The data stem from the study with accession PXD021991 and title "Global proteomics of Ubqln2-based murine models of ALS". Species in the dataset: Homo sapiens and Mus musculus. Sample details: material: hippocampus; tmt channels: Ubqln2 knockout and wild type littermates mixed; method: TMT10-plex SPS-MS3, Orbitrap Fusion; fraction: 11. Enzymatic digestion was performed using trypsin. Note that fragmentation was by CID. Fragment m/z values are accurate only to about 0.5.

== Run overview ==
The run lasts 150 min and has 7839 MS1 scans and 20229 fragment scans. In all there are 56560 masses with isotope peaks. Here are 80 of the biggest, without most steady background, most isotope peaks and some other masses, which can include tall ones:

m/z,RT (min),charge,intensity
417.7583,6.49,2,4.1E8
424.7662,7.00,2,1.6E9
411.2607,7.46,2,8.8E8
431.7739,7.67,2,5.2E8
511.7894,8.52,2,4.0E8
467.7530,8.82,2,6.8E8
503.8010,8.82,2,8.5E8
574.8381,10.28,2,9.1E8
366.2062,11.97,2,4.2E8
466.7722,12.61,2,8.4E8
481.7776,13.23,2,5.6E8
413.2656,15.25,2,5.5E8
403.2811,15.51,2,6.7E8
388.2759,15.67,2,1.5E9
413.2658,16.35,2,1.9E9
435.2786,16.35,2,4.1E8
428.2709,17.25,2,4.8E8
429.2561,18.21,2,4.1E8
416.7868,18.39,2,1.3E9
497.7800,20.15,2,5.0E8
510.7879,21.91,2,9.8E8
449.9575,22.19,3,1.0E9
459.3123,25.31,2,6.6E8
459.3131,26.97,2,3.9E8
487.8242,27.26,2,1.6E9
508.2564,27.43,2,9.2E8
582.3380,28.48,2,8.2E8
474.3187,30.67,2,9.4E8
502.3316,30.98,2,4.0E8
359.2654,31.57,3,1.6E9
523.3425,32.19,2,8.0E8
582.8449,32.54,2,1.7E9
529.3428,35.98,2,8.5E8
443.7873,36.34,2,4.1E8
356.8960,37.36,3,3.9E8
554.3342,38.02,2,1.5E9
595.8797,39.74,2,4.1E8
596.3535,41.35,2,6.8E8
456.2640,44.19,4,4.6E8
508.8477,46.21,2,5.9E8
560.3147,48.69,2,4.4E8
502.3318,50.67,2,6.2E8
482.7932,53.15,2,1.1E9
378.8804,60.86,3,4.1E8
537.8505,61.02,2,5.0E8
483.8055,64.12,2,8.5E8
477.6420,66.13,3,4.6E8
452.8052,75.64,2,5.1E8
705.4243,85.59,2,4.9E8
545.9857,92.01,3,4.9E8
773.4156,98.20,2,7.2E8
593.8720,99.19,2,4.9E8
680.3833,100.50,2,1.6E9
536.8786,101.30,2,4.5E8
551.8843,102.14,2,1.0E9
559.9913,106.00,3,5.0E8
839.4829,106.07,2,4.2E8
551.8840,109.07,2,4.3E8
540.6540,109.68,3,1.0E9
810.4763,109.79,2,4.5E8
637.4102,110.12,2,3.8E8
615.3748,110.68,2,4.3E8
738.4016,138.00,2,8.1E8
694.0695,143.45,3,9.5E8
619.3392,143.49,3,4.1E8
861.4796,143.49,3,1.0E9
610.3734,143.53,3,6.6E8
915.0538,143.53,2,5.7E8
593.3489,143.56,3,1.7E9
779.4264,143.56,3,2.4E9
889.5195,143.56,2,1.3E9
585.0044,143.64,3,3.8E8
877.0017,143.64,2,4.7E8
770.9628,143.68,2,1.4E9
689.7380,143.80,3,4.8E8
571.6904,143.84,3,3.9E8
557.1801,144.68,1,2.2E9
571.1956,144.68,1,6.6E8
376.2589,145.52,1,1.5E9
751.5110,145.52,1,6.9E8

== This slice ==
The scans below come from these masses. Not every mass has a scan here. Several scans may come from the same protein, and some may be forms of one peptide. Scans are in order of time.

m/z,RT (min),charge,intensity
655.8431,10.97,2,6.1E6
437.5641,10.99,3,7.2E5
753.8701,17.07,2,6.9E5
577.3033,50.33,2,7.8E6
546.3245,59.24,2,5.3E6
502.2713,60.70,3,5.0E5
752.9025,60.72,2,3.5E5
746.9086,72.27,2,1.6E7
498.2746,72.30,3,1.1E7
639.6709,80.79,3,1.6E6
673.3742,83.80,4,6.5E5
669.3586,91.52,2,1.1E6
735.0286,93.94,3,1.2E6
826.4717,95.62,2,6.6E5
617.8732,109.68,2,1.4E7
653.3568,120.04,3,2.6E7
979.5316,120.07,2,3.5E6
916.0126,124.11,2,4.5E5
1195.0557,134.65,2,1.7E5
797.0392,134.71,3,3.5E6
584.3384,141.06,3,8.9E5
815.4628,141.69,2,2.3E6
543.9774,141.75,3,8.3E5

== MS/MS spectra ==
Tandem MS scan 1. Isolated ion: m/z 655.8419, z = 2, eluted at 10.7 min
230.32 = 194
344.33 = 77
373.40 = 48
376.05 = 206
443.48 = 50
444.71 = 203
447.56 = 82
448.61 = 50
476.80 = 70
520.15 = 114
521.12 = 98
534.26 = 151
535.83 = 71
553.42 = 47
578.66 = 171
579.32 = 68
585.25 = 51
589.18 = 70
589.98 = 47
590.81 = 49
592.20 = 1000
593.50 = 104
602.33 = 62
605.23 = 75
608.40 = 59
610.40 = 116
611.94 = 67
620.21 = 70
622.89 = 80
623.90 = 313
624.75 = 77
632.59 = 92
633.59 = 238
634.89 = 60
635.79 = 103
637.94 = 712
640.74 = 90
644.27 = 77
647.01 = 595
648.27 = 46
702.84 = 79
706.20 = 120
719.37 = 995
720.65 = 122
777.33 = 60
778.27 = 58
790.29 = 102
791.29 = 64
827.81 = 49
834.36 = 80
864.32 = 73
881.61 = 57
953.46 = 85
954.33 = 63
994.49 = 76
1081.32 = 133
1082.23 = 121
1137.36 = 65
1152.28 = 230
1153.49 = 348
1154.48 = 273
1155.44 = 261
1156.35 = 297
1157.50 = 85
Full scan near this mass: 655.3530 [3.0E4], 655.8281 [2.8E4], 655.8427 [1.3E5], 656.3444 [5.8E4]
Peptide: [TMT6plex]-SC[Carbamidomethyl]DNASAK[TMT6plex] [near certain, 99%]
Matched peaks:
* 534.26 = y3
* 592.20 = b3
* 605.23 = y4
* 647.01 = precursor-H2O++
* 706.20 = b4
* 719.37 = y5
* 777.33 = b5
* 834.36 = y6
* 864.32 = b6
* 994.49 = y7

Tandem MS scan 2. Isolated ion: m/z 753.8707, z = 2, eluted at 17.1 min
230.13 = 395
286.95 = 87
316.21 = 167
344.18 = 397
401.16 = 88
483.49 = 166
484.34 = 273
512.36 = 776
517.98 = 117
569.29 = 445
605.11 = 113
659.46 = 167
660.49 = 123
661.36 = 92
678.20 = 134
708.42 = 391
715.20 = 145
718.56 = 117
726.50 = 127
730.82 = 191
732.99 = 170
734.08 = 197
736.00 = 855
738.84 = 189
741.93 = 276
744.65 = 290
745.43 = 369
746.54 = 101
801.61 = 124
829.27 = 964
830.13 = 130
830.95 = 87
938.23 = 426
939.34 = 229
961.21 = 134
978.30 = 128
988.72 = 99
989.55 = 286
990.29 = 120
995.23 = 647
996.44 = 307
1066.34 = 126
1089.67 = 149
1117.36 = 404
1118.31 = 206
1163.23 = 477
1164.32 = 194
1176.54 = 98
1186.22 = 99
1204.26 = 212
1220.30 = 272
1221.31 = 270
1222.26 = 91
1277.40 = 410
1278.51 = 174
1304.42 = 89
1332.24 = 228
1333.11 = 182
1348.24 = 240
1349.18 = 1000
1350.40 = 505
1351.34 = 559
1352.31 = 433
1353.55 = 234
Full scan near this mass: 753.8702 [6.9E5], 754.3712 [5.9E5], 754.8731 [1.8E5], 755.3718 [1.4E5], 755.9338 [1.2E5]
Peptide: [TMT6plex]-GGPAGPYC[Carbamidomethyl]QSQR [near certain, 99%]
Matched peaks:
* 286.95 = b1
* 316.21 = a2
* 344.18 = b2
* 512.36 = b4
* 517.98 = y4
* 569.29 = b5
* 678.20 = y5
* 744.65 = precursor-H2O++
* 829.27 = b7
* 830.13 = b7 13C
* 938.23 = y7
* 939.34 = y7 13C
* 978.30 = y8-NH3
* 995.23 = y8
* 1066.34 = y9
* 1117.36 = b9
* 1118.31 = b9 13C
* 1163.23 = y10
* 1164.32 = y10 13C
* 1204.26 = b10
* 1220.30 = y11

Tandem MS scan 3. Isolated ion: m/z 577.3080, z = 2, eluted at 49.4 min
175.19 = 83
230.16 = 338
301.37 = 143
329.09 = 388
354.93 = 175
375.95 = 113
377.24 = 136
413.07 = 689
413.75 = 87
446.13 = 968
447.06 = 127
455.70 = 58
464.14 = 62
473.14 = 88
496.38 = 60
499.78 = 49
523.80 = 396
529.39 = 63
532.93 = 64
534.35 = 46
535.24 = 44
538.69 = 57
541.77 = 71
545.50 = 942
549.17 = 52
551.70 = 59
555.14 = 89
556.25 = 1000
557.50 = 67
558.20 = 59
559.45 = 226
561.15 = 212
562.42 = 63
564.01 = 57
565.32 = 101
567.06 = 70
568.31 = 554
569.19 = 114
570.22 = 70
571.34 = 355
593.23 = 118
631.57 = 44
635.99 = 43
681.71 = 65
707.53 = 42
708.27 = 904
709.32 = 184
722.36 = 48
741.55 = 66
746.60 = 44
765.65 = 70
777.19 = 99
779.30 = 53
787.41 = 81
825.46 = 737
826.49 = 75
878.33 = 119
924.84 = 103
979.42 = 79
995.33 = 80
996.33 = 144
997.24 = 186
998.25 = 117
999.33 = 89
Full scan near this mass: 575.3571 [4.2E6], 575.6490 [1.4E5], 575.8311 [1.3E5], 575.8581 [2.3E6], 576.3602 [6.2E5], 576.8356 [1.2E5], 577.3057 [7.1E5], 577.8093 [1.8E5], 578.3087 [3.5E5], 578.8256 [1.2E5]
Peptide: [TMT6plex]-FSEDGITR [near certain, 98%]
Matched peaks:
* 175.19 = y1
* 377.24 = b1
* 446.13 = y4
* 447.06 = y4 13C
* 464.14 = b2
* 561.15 = y5
* 565.32 = a3
* 568.31 = precursor-H2O++
* 593.23 = b3
* 708.27 = b4
* 709.32 = b4 13C
* 777.19 = y7
* 878.33 = b6
* 979.42 = b7

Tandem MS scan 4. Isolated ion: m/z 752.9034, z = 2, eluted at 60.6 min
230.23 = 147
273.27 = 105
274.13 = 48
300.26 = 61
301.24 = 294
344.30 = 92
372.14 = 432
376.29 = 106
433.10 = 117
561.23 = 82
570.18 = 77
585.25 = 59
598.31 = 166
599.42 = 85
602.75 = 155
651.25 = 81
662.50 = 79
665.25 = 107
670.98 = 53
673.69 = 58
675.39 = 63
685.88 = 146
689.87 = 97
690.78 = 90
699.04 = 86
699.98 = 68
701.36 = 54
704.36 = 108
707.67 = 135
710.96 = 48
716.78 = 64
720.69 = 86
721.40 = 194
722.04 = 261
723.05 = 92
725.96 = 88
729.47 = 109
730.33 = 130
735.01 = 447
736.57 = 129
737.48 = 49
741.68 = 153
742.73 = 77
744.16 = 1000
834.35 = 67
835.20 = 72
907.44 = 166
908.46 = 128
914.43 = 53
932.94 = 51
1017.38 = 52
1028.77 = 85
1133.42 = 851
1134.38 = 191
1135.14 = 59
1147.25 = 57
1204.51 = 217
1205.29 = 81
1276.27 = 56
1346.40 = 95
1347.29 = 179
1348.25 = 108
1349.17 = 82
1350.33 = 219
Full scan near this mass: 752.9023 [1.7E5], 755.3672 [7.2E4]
Peptide: [TMT6plex]-AAPQ[Deamidated]WC[Carbamidomethyl]QGK[TMT6plex] [very likely, 95%]
Matched peaks:
* 273.27 = a1
* 301.24 = b1
* 344.30 = a2
* 372.14 = b2
* 376.29 = y1
* 433.10 = y2
* 561.23 = y3
* 598.31 = b4
* 599.42 = b4 13C
* 602.75 = y8++
* 704.36 = y4-NH3
* 721.40 = y4
* 744.16 = precursor-H2O++
* 907.44 = y5
* 1133.42 = y7
* 1134.38 = y7 13C
* 1204.51 = y8

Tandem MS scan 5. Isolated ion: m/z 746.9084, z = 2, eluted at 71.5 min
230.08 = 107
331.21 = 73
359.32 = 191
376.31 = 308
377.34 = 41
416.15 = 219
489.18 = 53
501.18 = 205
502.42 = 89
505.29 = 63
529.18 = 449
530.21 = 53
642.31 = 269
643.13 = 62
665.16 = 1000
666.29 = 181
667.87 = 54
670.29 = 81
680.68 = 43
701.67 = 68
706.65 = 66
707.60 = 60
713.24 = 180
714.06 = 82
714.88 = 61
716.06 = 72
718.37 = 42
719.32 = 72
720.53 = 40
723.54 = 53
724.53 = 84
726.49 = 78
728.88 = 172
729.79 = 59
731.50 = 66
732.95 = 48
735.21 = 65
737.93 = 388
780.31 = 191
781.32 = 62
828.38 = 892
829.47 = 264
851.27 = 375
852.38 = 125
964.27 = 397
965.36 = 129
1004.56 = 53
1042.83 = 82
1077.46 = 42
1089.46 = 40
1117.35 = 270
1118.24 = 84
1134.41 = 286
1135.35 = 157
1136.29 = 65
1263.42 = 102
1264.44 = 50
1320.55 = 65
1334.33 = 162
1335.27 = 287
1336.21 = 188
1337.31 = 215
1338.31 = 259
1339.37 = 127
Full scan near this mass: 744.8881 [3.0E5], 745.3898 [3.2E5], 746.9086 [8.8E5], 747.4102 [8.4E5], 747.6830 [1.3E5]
Peptide: [TMT6plex]-EGILADC[Carbamidomethyl]EK[TMT6plex] [near certain, 99%]
Matched peaks:
* 331.21 = a1
* 359.32 = b1 or y1-NH3
* 376.31 = y1
* 377.34 = y1 13C
* 416.15 = b2
* 501.18 = a3
* 505.29 = y2
* 529.18 = b3
* 530.21 = b3 13C
* 642.31 = b4
* 643.13 = b4 13C
* 665.16 = y3
* 666.29 = y3 13C
* 713.24 = b5
* 714.06 = b5 13C
* 737.93 = precursor-H2O++
* 780.31 = y4
* 781.32 = y4 13C
* 828.38 = b6
* 829.47 = b6 13C
* 851.27 = y5
* 852.38 = y5 13C
* 964.27 = y6
* 965.36 = y6 13C
* 1077.46 = y7
* 1089.46 = a8
* 1117.35 = b8
* 1118.24 = b8 13C
* 1134.41 = y8
* 1135.35 = y8 13C

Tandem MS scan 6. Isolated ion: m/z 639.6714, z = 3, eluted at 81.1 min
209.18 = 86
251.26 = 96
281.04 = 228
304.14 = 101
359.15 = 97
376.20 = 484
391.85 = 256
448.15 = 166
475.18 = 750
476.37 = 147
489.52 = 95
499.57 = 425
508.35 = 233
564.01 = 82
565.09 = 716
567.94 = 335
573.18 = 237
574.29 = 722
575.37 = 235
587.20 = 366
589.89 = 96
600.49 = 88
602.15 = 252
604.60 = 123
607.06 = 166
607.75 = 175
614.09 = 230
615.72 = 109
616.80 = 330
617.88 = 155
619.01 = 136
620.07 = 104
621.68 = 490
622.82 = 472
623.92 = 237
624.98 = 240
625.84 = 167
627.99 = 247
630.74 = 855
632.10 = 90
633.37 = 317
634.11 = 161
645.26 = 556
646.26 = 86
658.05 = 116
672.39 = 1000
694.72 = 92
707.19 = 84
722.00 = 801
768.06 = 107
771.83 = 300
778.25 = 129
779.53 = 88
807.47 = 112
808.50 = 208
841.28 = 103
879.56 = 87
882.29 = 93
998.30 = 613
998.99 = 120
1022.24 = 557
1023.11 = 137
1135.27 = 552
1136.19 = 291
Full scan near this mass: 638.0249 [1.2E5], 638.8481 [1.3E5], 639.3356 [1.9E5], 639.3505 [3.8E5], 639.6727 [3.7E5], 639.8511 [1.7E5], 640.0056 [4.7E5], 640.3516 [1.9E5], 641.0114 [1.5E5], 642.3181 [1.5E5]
Peptide: [TMT6plex]-EMC[Carbamidomethyl]QEDLHAVVK[TMT6plex] [near certain, 99%]
Matched peaks:
* 359.15 = b1 or y1-NH3
* 376.20 = y1
* 391.85 = y5++
* 448.15 = y6++
* 475.18 = y2
* 476.37 = y2 13C
* 567.94 = b7++
* 574.29 = y3
* 575.37 = y3 13C
* 632.10 = b3-H2O
* 645.26 = y4
* 646.26 = y4 13C
* 672.39 = b9++
* 722.00 = b10++
* 778.25 = b4
* 1022.24 = b6
* 1023.11 = b6 13C
* 1135.27 = b7
* 1136.19 = b7 13C

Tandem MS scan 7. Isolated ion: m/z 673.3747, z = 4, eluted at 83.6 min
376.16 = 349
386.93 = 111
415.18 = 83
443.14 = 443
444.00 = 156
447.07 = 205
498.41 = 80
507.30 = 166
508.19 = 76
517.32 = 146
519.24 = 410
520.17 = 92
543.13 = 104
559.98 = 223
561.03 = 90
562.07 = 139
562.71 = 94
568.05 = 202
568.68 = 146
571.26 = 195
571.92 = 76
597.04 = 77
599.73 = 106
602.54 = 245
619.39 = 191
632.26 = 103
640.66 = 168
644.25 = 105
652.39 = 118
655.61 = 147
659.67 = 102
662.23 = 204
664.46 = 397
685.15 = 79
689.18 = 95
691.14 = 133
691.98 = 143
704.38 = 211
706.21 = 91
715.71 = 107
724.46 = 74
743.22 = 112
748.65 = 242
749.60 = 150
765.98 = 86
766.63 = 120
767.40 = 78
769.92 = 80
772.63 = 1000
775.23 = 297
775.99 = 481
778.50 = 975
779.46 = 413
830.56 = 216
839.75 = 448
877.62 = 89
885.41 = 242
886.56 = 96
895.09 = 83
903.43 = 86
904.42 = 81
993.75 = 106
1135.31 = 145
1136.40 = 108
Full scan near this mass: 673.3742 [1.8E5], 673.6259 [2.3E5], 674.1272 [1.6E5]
Peptide: [TMT6plex]-AITEQLQQGK[TMT6plex]PTC[Carbamidomethyl]ASGDAK[TMT6plex] [near certain, 99%]
Matched peaks:
* 376.16 = y1
* 443.14 = b6++
* 447.07 = y2
* 562.07 = y3
* 568.05 = y9++
* 599.73 = b9++
* 619.39 = y4
* 644.25 = b4
* 706.21 = y5
* 775.23 = y11++
* 778.50 = b10++
* 839.75 = y12++
* 877.62 = b12++
* 885.41 = b6
* 886.56 = b6 13C
* 903.43 = y13++
* 1135.31 = y9
* 1136.40 = y9 13C

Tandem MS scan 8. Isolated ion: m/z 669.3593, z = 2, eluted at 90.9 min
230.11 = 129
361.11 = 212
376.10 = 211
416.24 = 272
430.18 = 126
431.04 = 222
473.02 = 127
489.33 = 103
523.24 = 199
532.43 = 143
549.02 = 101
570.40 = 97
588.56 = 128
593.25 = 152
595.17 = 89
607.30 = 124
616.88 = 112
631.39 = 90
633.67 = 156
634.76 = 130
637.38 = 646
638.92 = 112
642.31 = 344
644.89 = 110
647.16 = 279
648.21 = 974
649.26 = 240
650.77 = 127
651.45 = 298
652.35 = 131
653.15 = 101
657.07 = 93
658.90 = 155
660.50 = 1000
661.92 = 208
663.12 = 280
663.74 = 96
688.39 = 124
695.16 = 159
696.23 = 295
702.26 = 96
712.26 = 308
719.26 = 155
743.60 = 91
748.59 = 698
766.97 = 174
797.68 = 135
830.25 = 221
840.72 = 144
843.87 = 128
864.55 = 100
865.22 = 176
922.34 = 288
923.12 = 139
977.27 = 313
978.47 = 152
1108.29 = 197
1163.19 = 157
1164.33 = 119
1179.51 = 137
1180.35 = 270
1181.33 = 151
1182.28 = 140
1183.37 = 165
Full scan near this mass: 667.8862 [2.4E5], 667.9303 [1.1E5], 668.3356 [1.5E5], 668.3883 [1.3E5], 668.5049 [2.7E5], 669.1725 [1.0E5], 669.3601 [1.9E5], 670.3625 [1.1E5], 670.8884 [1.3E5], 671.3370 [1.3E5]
Peptide: [TMT6plex]-MFSTPELQR [very likely, 95%]
Matched peaks:
* 361.11 = b1
* 416.24 = y3
* 489.33 = y8++
* 595.17 = b3
* 642.31 = y5
* 660.50 = precursor-H2O++
* 696.23 = b4
* 830.25 = y7
* 922.34 = b6
* 977.27 = y8
* 978.47 = y8 13C

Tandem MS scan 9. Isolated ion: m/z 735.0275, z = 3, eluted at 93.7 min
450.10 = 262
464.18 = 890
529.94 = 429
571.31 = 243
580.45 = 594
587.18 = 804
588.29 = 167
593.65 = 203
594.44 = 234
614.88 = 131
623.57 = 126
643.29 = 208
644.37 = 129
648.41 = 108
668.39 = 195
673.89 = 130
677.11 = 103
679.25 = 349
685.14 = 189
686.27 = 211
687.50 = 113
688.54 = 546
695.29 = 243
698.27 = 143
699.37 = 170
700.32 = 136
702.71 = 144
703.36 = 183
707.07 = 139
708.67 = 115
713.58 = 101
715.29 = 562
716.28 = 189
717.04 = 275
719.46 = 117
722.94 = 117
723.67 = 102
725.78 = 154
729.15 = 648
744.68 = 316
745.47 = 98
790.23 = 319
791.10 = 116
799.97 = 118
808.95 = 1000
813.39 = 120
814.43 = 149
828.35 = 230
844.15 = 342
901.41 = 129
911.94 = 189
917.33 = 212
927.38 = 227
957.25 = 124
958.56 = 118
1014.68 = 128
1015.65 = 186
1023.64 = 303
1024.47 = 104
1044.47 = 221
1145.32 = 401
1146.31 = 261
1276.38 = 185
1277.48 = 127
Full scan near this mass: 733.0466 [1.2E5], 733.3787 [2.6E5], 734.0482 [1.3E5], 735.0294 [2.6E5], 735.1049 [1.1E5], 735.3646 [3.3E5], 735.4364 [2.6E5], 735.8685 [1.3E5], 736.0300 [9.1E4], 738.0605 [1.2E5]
Peptide: [TMT6plex]-SAEC[Carbamidomethyl]LHMTSELQPSLDR [near certain, 99%]
Matched peaks:
* 464.18 = b6++
* 529.94 = b7++
* 571.31 = b8-H2O++
* 580.45 = b8++
* 587.18 = y5
* 588.29 = y5 13C
* 614.88 = b9-H2O++
* 679.25 = b10-H2O++
* 688.54 = b10++
* 698.27 = y6-NH3 or y12-H2O++
* 715.29 = y6
* 716.28 = y6 13C
* 729.15 = precursor-H2O+++
* 744.68 = b11++
* 790.23 = b5
* 791.10 = b5 13C
* 799.97 = b12-H2O++
* 808.95 = b12++
* 828.35 = y7
* 844.15 = y14++
* 927.38 = b6
* 1044.47 = y9

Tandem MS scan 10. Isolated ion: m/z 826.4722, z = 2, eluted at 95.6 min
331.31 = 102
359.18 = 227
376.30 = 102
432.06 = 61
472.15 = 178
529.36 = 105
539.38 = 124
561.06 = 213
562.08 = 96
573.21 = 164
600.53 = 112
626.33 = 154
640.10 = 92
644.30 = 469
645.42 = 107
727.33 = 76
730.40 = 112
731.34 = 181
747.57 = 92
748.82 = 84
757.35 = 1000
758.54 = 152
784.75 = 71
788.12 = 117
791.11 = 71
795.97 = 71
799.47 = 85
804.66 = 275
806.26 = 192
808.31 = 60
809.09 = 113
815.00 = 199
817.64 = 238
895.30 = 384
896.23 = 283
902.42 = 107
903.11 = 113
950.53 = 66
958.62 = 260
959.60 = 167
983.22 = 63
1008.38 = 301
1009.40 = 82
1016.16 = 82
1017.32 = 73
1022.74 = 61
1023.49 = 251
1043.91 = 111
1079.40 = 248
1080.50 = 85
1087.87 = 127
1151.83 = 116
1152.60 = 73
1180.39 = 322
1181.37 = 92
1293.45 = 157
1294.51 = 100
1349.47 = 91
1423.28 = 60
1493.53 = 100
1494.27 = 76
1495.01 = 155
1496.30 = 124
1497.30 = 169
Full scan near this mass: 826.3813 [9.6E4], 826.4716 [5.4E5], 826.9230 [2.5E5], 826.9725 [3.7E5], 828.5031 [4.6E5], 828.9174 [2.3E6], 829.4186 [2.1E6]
Peptide: unassigned

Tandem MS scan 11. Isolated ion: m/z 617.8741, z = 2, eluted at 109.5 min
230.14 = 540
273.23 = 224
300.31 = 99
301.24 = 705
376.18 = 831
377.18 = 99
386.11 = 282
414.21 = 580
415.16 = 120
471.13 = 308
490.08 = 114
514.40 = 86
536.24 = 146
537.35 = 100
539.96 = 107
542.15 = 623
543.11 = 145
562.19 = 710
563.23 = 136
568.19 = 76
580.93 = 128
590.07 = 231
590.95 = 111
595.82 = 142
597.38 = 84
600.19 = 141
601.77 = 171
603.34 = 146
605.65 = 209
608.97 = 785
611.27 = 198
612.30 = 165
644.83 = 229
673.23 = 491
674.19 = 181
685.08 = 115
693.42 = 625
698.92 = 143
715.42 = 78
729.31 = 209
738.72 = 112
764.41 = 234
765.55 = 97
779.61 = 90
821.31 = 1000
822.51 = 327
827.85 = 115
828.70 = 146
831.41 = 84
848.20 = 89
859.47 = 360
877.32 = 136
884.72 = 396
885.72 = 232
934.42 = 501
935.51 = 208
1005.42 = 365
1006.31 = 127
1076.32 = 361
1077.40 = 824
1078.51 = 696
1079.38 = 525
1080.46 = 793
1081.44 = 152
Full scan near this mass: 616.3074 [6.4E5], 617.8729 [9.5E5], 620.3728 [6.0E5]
Peptide: [TMT6plex]-ALGAMWK[TMT6plex] [near certain, 99%]
Matched peaks:
* 273.23 = a1
* 301.24 = b1
* 376.18 = y1
* 377.18 = y1 13C
* 386.11 = a2
* 414.21 = b2
* 415.16 = b2 13C
* 471.13 = b3
* 542.15 = b4
* 543.11 = b4 13C
* 562.19 = y2
* 563.23 = y2 13C
* 608.97 = precursor-H2O++
* 673.23 = b5
* 674.19 = b5 13C
* 693.42 = y3
* 764.41 = y4
* 765.55 = y4 13C
* 821.31 = y5
* 859.47 = b6
* 934.42 = y6
* 935.51 = y6 13C

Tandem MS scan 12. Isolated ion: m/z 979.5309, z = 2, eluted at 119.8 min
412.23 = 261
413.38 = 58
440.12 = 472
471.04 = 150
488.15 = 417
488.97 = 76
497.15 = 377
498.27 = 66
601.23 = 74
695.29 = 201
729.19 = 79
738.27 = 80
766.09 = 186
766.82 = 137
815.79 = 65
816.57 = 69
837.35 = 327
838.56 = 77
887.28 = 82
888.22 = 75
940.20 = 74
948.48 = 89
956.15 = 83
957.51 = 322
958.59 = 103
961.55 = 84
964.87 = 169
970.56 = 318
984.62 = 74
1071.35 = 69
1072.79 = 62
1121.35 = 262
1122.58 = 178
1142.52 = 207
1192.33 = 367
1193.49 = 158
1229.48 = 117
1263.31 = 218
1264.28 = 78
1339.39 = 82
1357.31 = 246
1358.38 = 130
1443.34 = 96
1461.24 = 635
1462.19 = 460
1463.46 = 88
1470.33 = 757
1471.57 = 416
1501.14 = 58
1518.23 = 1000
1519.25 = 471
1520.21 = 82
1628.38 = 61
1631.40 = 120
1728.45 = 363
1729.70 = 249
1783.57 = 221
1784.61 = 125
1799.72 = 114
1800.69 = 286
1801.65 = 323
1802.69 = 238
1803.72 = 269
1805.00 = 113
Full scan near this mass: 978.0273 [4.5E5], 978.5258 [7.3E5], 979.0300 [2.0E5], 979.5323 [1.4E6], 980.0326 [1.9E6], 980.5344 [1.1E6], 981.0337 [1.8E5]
Peptide: [TMT6plex]-PLGPTAAFSASQIPSER [near certain, 99%]
Matched peaks:
* 412.23 = a2
* 440.12 = b2
* 471.04 = y4-NH3
* 488.15 = y4
* 488.97 = y4 13C
* 497.15 = b3
* 498.27 = b3 13C
* 601.23 = y5
* 695.29 = b5
* 729.19 = y6
* 738.27 = a6
* 766.09 = b6
* 816.57 = y16++
* 837.35 = b7
* 887.28 = y8
* 970.56 = precursor-H2O++
* 984.62 = b8
* 1071.35 = b9
* 1121.35 = y10
* 1142.52 = b10
* 1192.33 = y11
* 1193.49 = y11 13C
* 1229.48 = b11
* 1263.31 = y12
* 1264.28 = y12 13C
* 1339.39 = b12-H2O
* 1357.31 = b12
* 1358.38 = b12 13C
* 1461.24 = y14
* 1462.19 = y14 13C
* 1783.57 = b16
* 1784.61 = b16 13C

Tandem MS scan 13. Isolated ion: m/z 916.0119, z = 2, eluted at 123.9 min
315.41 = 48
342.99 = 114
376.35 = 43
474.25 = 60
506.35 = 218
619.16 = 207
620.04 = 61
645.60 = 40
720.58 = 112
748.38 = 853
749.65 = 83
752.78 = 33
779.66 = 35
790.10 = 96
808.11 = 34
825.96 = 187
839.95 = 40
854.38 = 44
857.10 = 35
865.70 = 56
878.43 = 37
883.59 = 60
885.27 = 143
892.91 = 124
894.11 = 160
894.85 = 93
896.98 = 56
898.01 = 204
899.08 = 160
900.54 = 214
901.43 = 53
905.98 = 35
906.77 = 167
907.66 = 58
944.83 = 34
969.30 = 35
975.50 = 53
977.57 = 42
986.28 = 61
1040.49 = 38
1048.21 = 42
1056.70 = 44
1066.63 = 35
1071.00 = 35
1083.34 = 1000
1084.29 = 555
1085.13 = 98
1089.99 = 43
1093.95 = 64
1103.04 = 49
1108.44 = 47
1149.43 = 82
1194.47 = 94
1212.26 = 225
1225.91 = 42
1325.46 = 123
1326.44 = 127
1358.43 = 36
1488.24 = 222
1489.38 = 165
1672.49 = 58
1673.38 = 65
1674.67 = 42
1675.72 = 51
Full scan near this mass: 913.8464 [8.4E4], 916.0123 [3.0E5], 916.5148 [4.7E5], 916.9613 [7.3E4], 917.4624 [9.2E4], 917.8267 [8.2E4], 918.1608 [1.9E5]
Peptide: [TMT6plex]-IYLEPGPASTSLTPR [very likely, 90%]
Matched peaks:
* 342.99 = b1
* 506.35 = b2
* 619.16 = b3
* 620.04 = b3 13C
* 748.38 = b4
* 885.27 = b6-NH3
* 906.77 = precursor-H2O++
* 969.30 = y10-NH3
* 986.28 = y10
* 1083.34 = y11
* 1084.29 = y11 13C
* 1194.47 = y12-H2O
* 1212.26 = y12
* 1325.46 = y13
* 1326.44 = y13 13C

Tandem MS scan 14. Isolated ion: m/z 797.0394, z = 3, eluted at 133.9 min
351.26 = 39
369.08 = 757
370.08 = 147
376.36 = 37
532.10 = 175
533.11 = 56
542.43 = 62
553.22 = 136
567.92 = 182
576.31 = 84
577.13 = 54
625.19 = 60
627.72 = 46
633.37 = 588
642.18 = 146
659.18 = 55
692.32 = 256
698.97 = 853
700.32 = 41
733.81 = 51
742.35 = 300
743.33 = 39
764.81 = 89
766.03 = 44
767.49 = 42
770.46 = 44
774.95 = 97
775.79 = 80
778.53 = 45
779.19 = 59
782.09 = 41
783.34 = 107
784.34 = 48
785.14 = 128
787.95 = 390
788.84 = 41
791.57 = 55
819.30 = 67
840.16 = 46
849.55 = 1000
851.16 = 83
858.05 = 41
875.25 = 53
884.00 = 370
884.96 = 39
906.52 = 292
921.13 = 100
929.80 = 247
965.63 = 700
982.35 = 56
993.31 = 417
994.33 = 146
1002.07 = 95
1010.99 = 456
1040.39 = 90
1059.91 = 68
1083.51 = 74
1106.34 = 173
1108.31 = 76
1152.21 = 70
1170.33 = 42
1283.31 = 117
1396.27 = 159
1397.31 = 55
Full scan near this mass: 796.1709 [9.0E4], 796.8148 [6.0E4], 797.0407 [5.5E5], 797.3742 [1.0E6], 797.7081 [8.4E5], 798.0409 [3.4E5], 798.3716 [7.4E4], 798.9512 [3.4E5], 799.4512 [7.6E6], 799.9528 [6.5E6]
Peptide: [TMT6plex]-DGEGAC[Carbamidomethyl]YTSLISDVC[Carbamidomethyl]YPPR [near certain, 99%]
Matched peaks:
* 369.08 = y3
* 370.08 = y3 13C
* 532.10 = y4
* 533.11 = y4 13C
* 633.37 = b10-H2O++
* 642.18 = b10++
* 659.18 = b5
* 692.32 = y5
* 698.97 = b11++
* 742.35 = b12++
* 819.30 = b6
* 849.55 = b14++
* 906.52 = y7
* 929.80 = y16++ or b15++
* 982.35 = b7
* 993.31 = y8
* 1002.07 = b16-H2O++
* 1010.99 = b16++
* 1106.34 = y9
* 1170.33 = b9
* 1283.31 = b10
* 1396.27 = b11
* 1397.31 = b11 13C

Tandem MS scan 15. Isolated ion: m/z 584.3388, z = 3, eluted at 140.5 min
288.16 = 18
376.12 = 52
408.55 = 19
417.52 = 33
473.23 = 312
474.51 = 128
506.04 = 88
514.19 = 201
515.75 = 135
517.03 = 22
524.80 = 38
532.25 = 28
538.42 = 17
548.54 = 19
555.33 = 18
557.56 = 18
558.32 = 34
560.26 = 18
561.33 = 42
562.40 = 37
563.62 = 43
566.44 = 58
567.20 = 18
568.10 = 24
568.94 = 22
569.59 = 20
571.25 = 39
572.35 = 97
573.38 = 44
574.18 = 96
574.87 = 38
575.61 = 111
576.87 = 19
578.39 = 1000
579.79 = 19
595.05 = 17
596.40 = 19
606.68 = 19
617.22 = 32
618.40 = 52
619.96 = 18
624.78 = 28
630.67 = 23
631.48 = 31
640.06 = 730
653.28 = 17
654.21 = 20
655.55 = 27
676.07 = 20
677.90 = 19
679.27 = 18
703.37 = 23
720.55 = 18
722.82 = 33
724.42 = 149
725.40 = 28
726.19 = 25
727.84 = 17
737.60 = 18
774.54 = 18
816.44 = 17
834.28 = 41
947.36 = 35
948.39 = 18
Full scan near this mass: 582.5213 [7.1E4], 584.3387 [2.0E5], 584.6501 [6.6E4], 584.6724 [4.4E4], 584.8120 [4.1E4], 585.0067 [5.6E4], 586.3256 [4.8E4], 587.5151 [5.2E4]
Peptide: [TMT6plex]-DFQTLLTETPK[TMT6plex] [near certain, 99%]
Matched peaks:
* 376.12 = y1
* 473.23 = y2
* 474.51 = b6++
* 515.75 = y7++ or b7-H2O++
* 524.80 = b7++
* 566.44 = y8++
* 574.18 = y3
* 578.39 = precursor-H2O+++
* 640.06 = b9++
* 703.37 = y4
* 834.28 = b5
* 947.36 = b6
* 948.39 = b6 13C

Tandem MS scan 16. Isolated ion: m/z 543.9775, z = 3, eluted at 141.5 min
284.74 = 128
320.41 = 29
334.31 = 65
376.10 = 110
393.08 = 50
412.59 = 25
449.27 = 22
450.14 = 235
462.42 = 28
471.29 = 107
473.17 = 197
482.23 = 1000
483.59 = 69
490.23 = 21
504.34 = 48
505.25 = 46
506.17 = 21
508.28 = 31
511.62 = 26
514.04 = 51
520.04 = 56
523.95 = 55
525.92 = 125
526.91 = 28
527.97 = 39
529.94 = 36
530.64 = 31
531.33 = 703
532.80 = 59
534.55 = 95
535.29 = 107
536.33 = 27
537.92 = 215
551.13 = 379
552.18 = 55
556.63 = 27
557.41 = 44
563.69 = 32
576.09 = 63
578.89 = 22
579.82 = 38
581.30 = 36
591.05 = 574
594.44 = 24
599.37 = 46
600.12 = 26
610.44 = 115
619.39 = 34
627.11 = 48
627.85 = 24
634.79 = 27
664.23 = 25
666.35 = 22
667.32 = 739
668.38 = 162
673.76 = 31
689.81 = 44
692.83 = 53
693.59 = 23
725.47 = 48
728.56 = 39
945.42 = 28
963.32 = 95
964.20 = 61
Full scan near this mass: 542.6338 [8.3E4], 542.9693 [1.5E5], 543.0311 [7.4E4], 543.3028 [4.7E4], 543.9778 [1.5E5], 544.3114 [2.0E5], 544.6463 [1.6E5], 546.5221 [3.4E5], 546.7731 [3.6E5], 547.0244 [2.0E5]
Peptide: [TMT6plex]-QLPVPDSITGFAR [near certain, 99%]
Matched peaks:
* 284.74 = b3++
* 376.10 = y7++ or y3-NH3
* 393.08 = y3
* 450.14 = y4
* 471.29 = b2
* 473.17 = y9-H2O++
* 482.23 = y9++
* 531.33 = b8-H2O++ or y10++
* 537.92 = precursor-H2O+++
* 551.13 = y5
* 552.18 = y5 13C
* 591.05 = b9++
* 610.44 = b10-H2O++
* 664.23 = y6
* 667.32 = b4
* 668.38 = b4 13C
* 963.32 = y9
* 964.20 = y9 13C

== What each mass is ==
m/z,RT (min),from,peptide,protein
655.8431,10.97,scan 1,[TMT6plex]-SC[Carbamidomethyl]DNASAK[TMT6plex],Rims1
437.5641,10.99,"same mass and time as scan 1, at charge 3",[TMT6plex]-SC[Carbamidomethyl]DNASAK[TMT6plex],Rims1
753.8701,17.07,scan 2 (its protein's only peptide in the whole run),[TMT6plex]-GGPAGPYC[Carbamidomethyl]QSQR,Ears2 (rests on one peptide)
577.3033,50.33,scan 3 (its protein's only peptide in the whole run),[TMT6plex]-FSEDGITR,Kndc1 (rests on one peptide)
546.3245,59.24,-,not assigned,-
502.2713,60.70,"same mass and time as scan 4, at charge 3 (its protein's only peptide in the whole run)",[TMT6plex]-AAPQ[Deamidated]WC[Carbamidomethyl]QGK[TMT6plex],Bin1 (rests on one peptide)
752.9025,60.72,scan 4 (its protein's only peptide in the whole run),[TMT6plex]-AAPQ[Deamidated]WC[Carbamidomethyl]QGK[TMT6plex],Bin1 (rests on one peptide)
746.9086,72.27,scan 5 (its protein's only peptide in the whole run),[TMT6plex]-EGILADC[Carbamidomethyl]EK[TMT6plex],Slc7a14 (rests on one peptide)
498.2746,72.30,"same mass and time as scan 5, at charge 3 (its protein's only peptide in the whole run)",[TMT6plex]-EGILADC[Carbamidomethyl]EK[TMT6plex],Slc7a14 (rests on one peptide)
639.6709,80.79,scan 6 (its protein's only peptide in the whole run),[TMT6plex]-EMC[Carbamidomethyl]QEDLHAVVK[TMT6plex],Glt1d1 (rests on one peptide)
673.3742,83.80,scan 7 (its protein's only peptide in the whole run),[TMT6plex]-AITEQLQQGK[TMT6plex]PTC[Carbamidomethyl]ASGDAK[TMT6plex],Nisch (rests on one peptide)
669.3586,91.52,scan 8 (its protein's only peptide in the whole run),[TMT6plex]-MFSTPELQR,Ube3b (rests on one peptide)
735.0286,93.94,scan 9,[TMT6plex]-SAEC[Carbamidomethyl]LHMTSELQPSLDR,Rims1
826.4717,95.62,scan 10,not assigned,-
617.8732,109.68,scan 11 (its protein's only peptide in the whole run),[TMT6plex]-ALGAMWK[TMT6plex],Trim9 (rests on one peptide)
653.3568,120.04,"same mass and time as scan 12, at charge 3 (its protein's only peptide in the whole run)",[TMT6plex]-PLGPTAAFSASQIPSER,Pip5k1c (rests on one peptide)
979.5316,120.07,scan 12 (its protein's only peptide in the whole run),[TMT6plex]-PLGPTAAFSASQIPSER,Pip5k1c (rests on one peptide)
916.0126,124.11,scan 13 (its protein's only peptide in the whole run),[TMT6plex]-IYLEPGPASTSLTPR,Bcl11b (rests on one peptide)
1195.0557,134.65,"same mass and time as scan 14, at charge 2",[TMT6plex]-DGEGAC[Carbamidomethyl]YTSLISDVC[Carbamidomethyl]YPPR,Rtn1
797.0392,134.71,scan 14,[TMT6plex]-DGEGAC[Carbamidomethyl]YTSLISDVC[Carbamidomethyl]YPPR,Rtn1
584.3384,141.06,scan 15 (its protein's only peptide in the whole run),[TMT6plex]-DFQTLLTETPK[TMT6plex],Prom1 (rests on one peptide)
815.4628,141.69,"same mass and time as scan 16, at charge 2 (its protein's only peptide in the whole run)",[TMT6plex]-QLPVPDSITGFAR,Cisd2 (rests on one peptide)
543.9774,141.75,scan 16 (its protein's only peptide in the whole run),[TMT6plex]-QLPVPDSITGFAR,Cisd2 (rests on one peptide)

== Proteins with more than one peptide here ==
- Scans 1 and 9: 2 peptides of Regulating synaptic membrane exocytosis protein 1 (Rims1, Q99NE5). These scans cover residues 866-882 and 1102-1109 of its 1463 residues.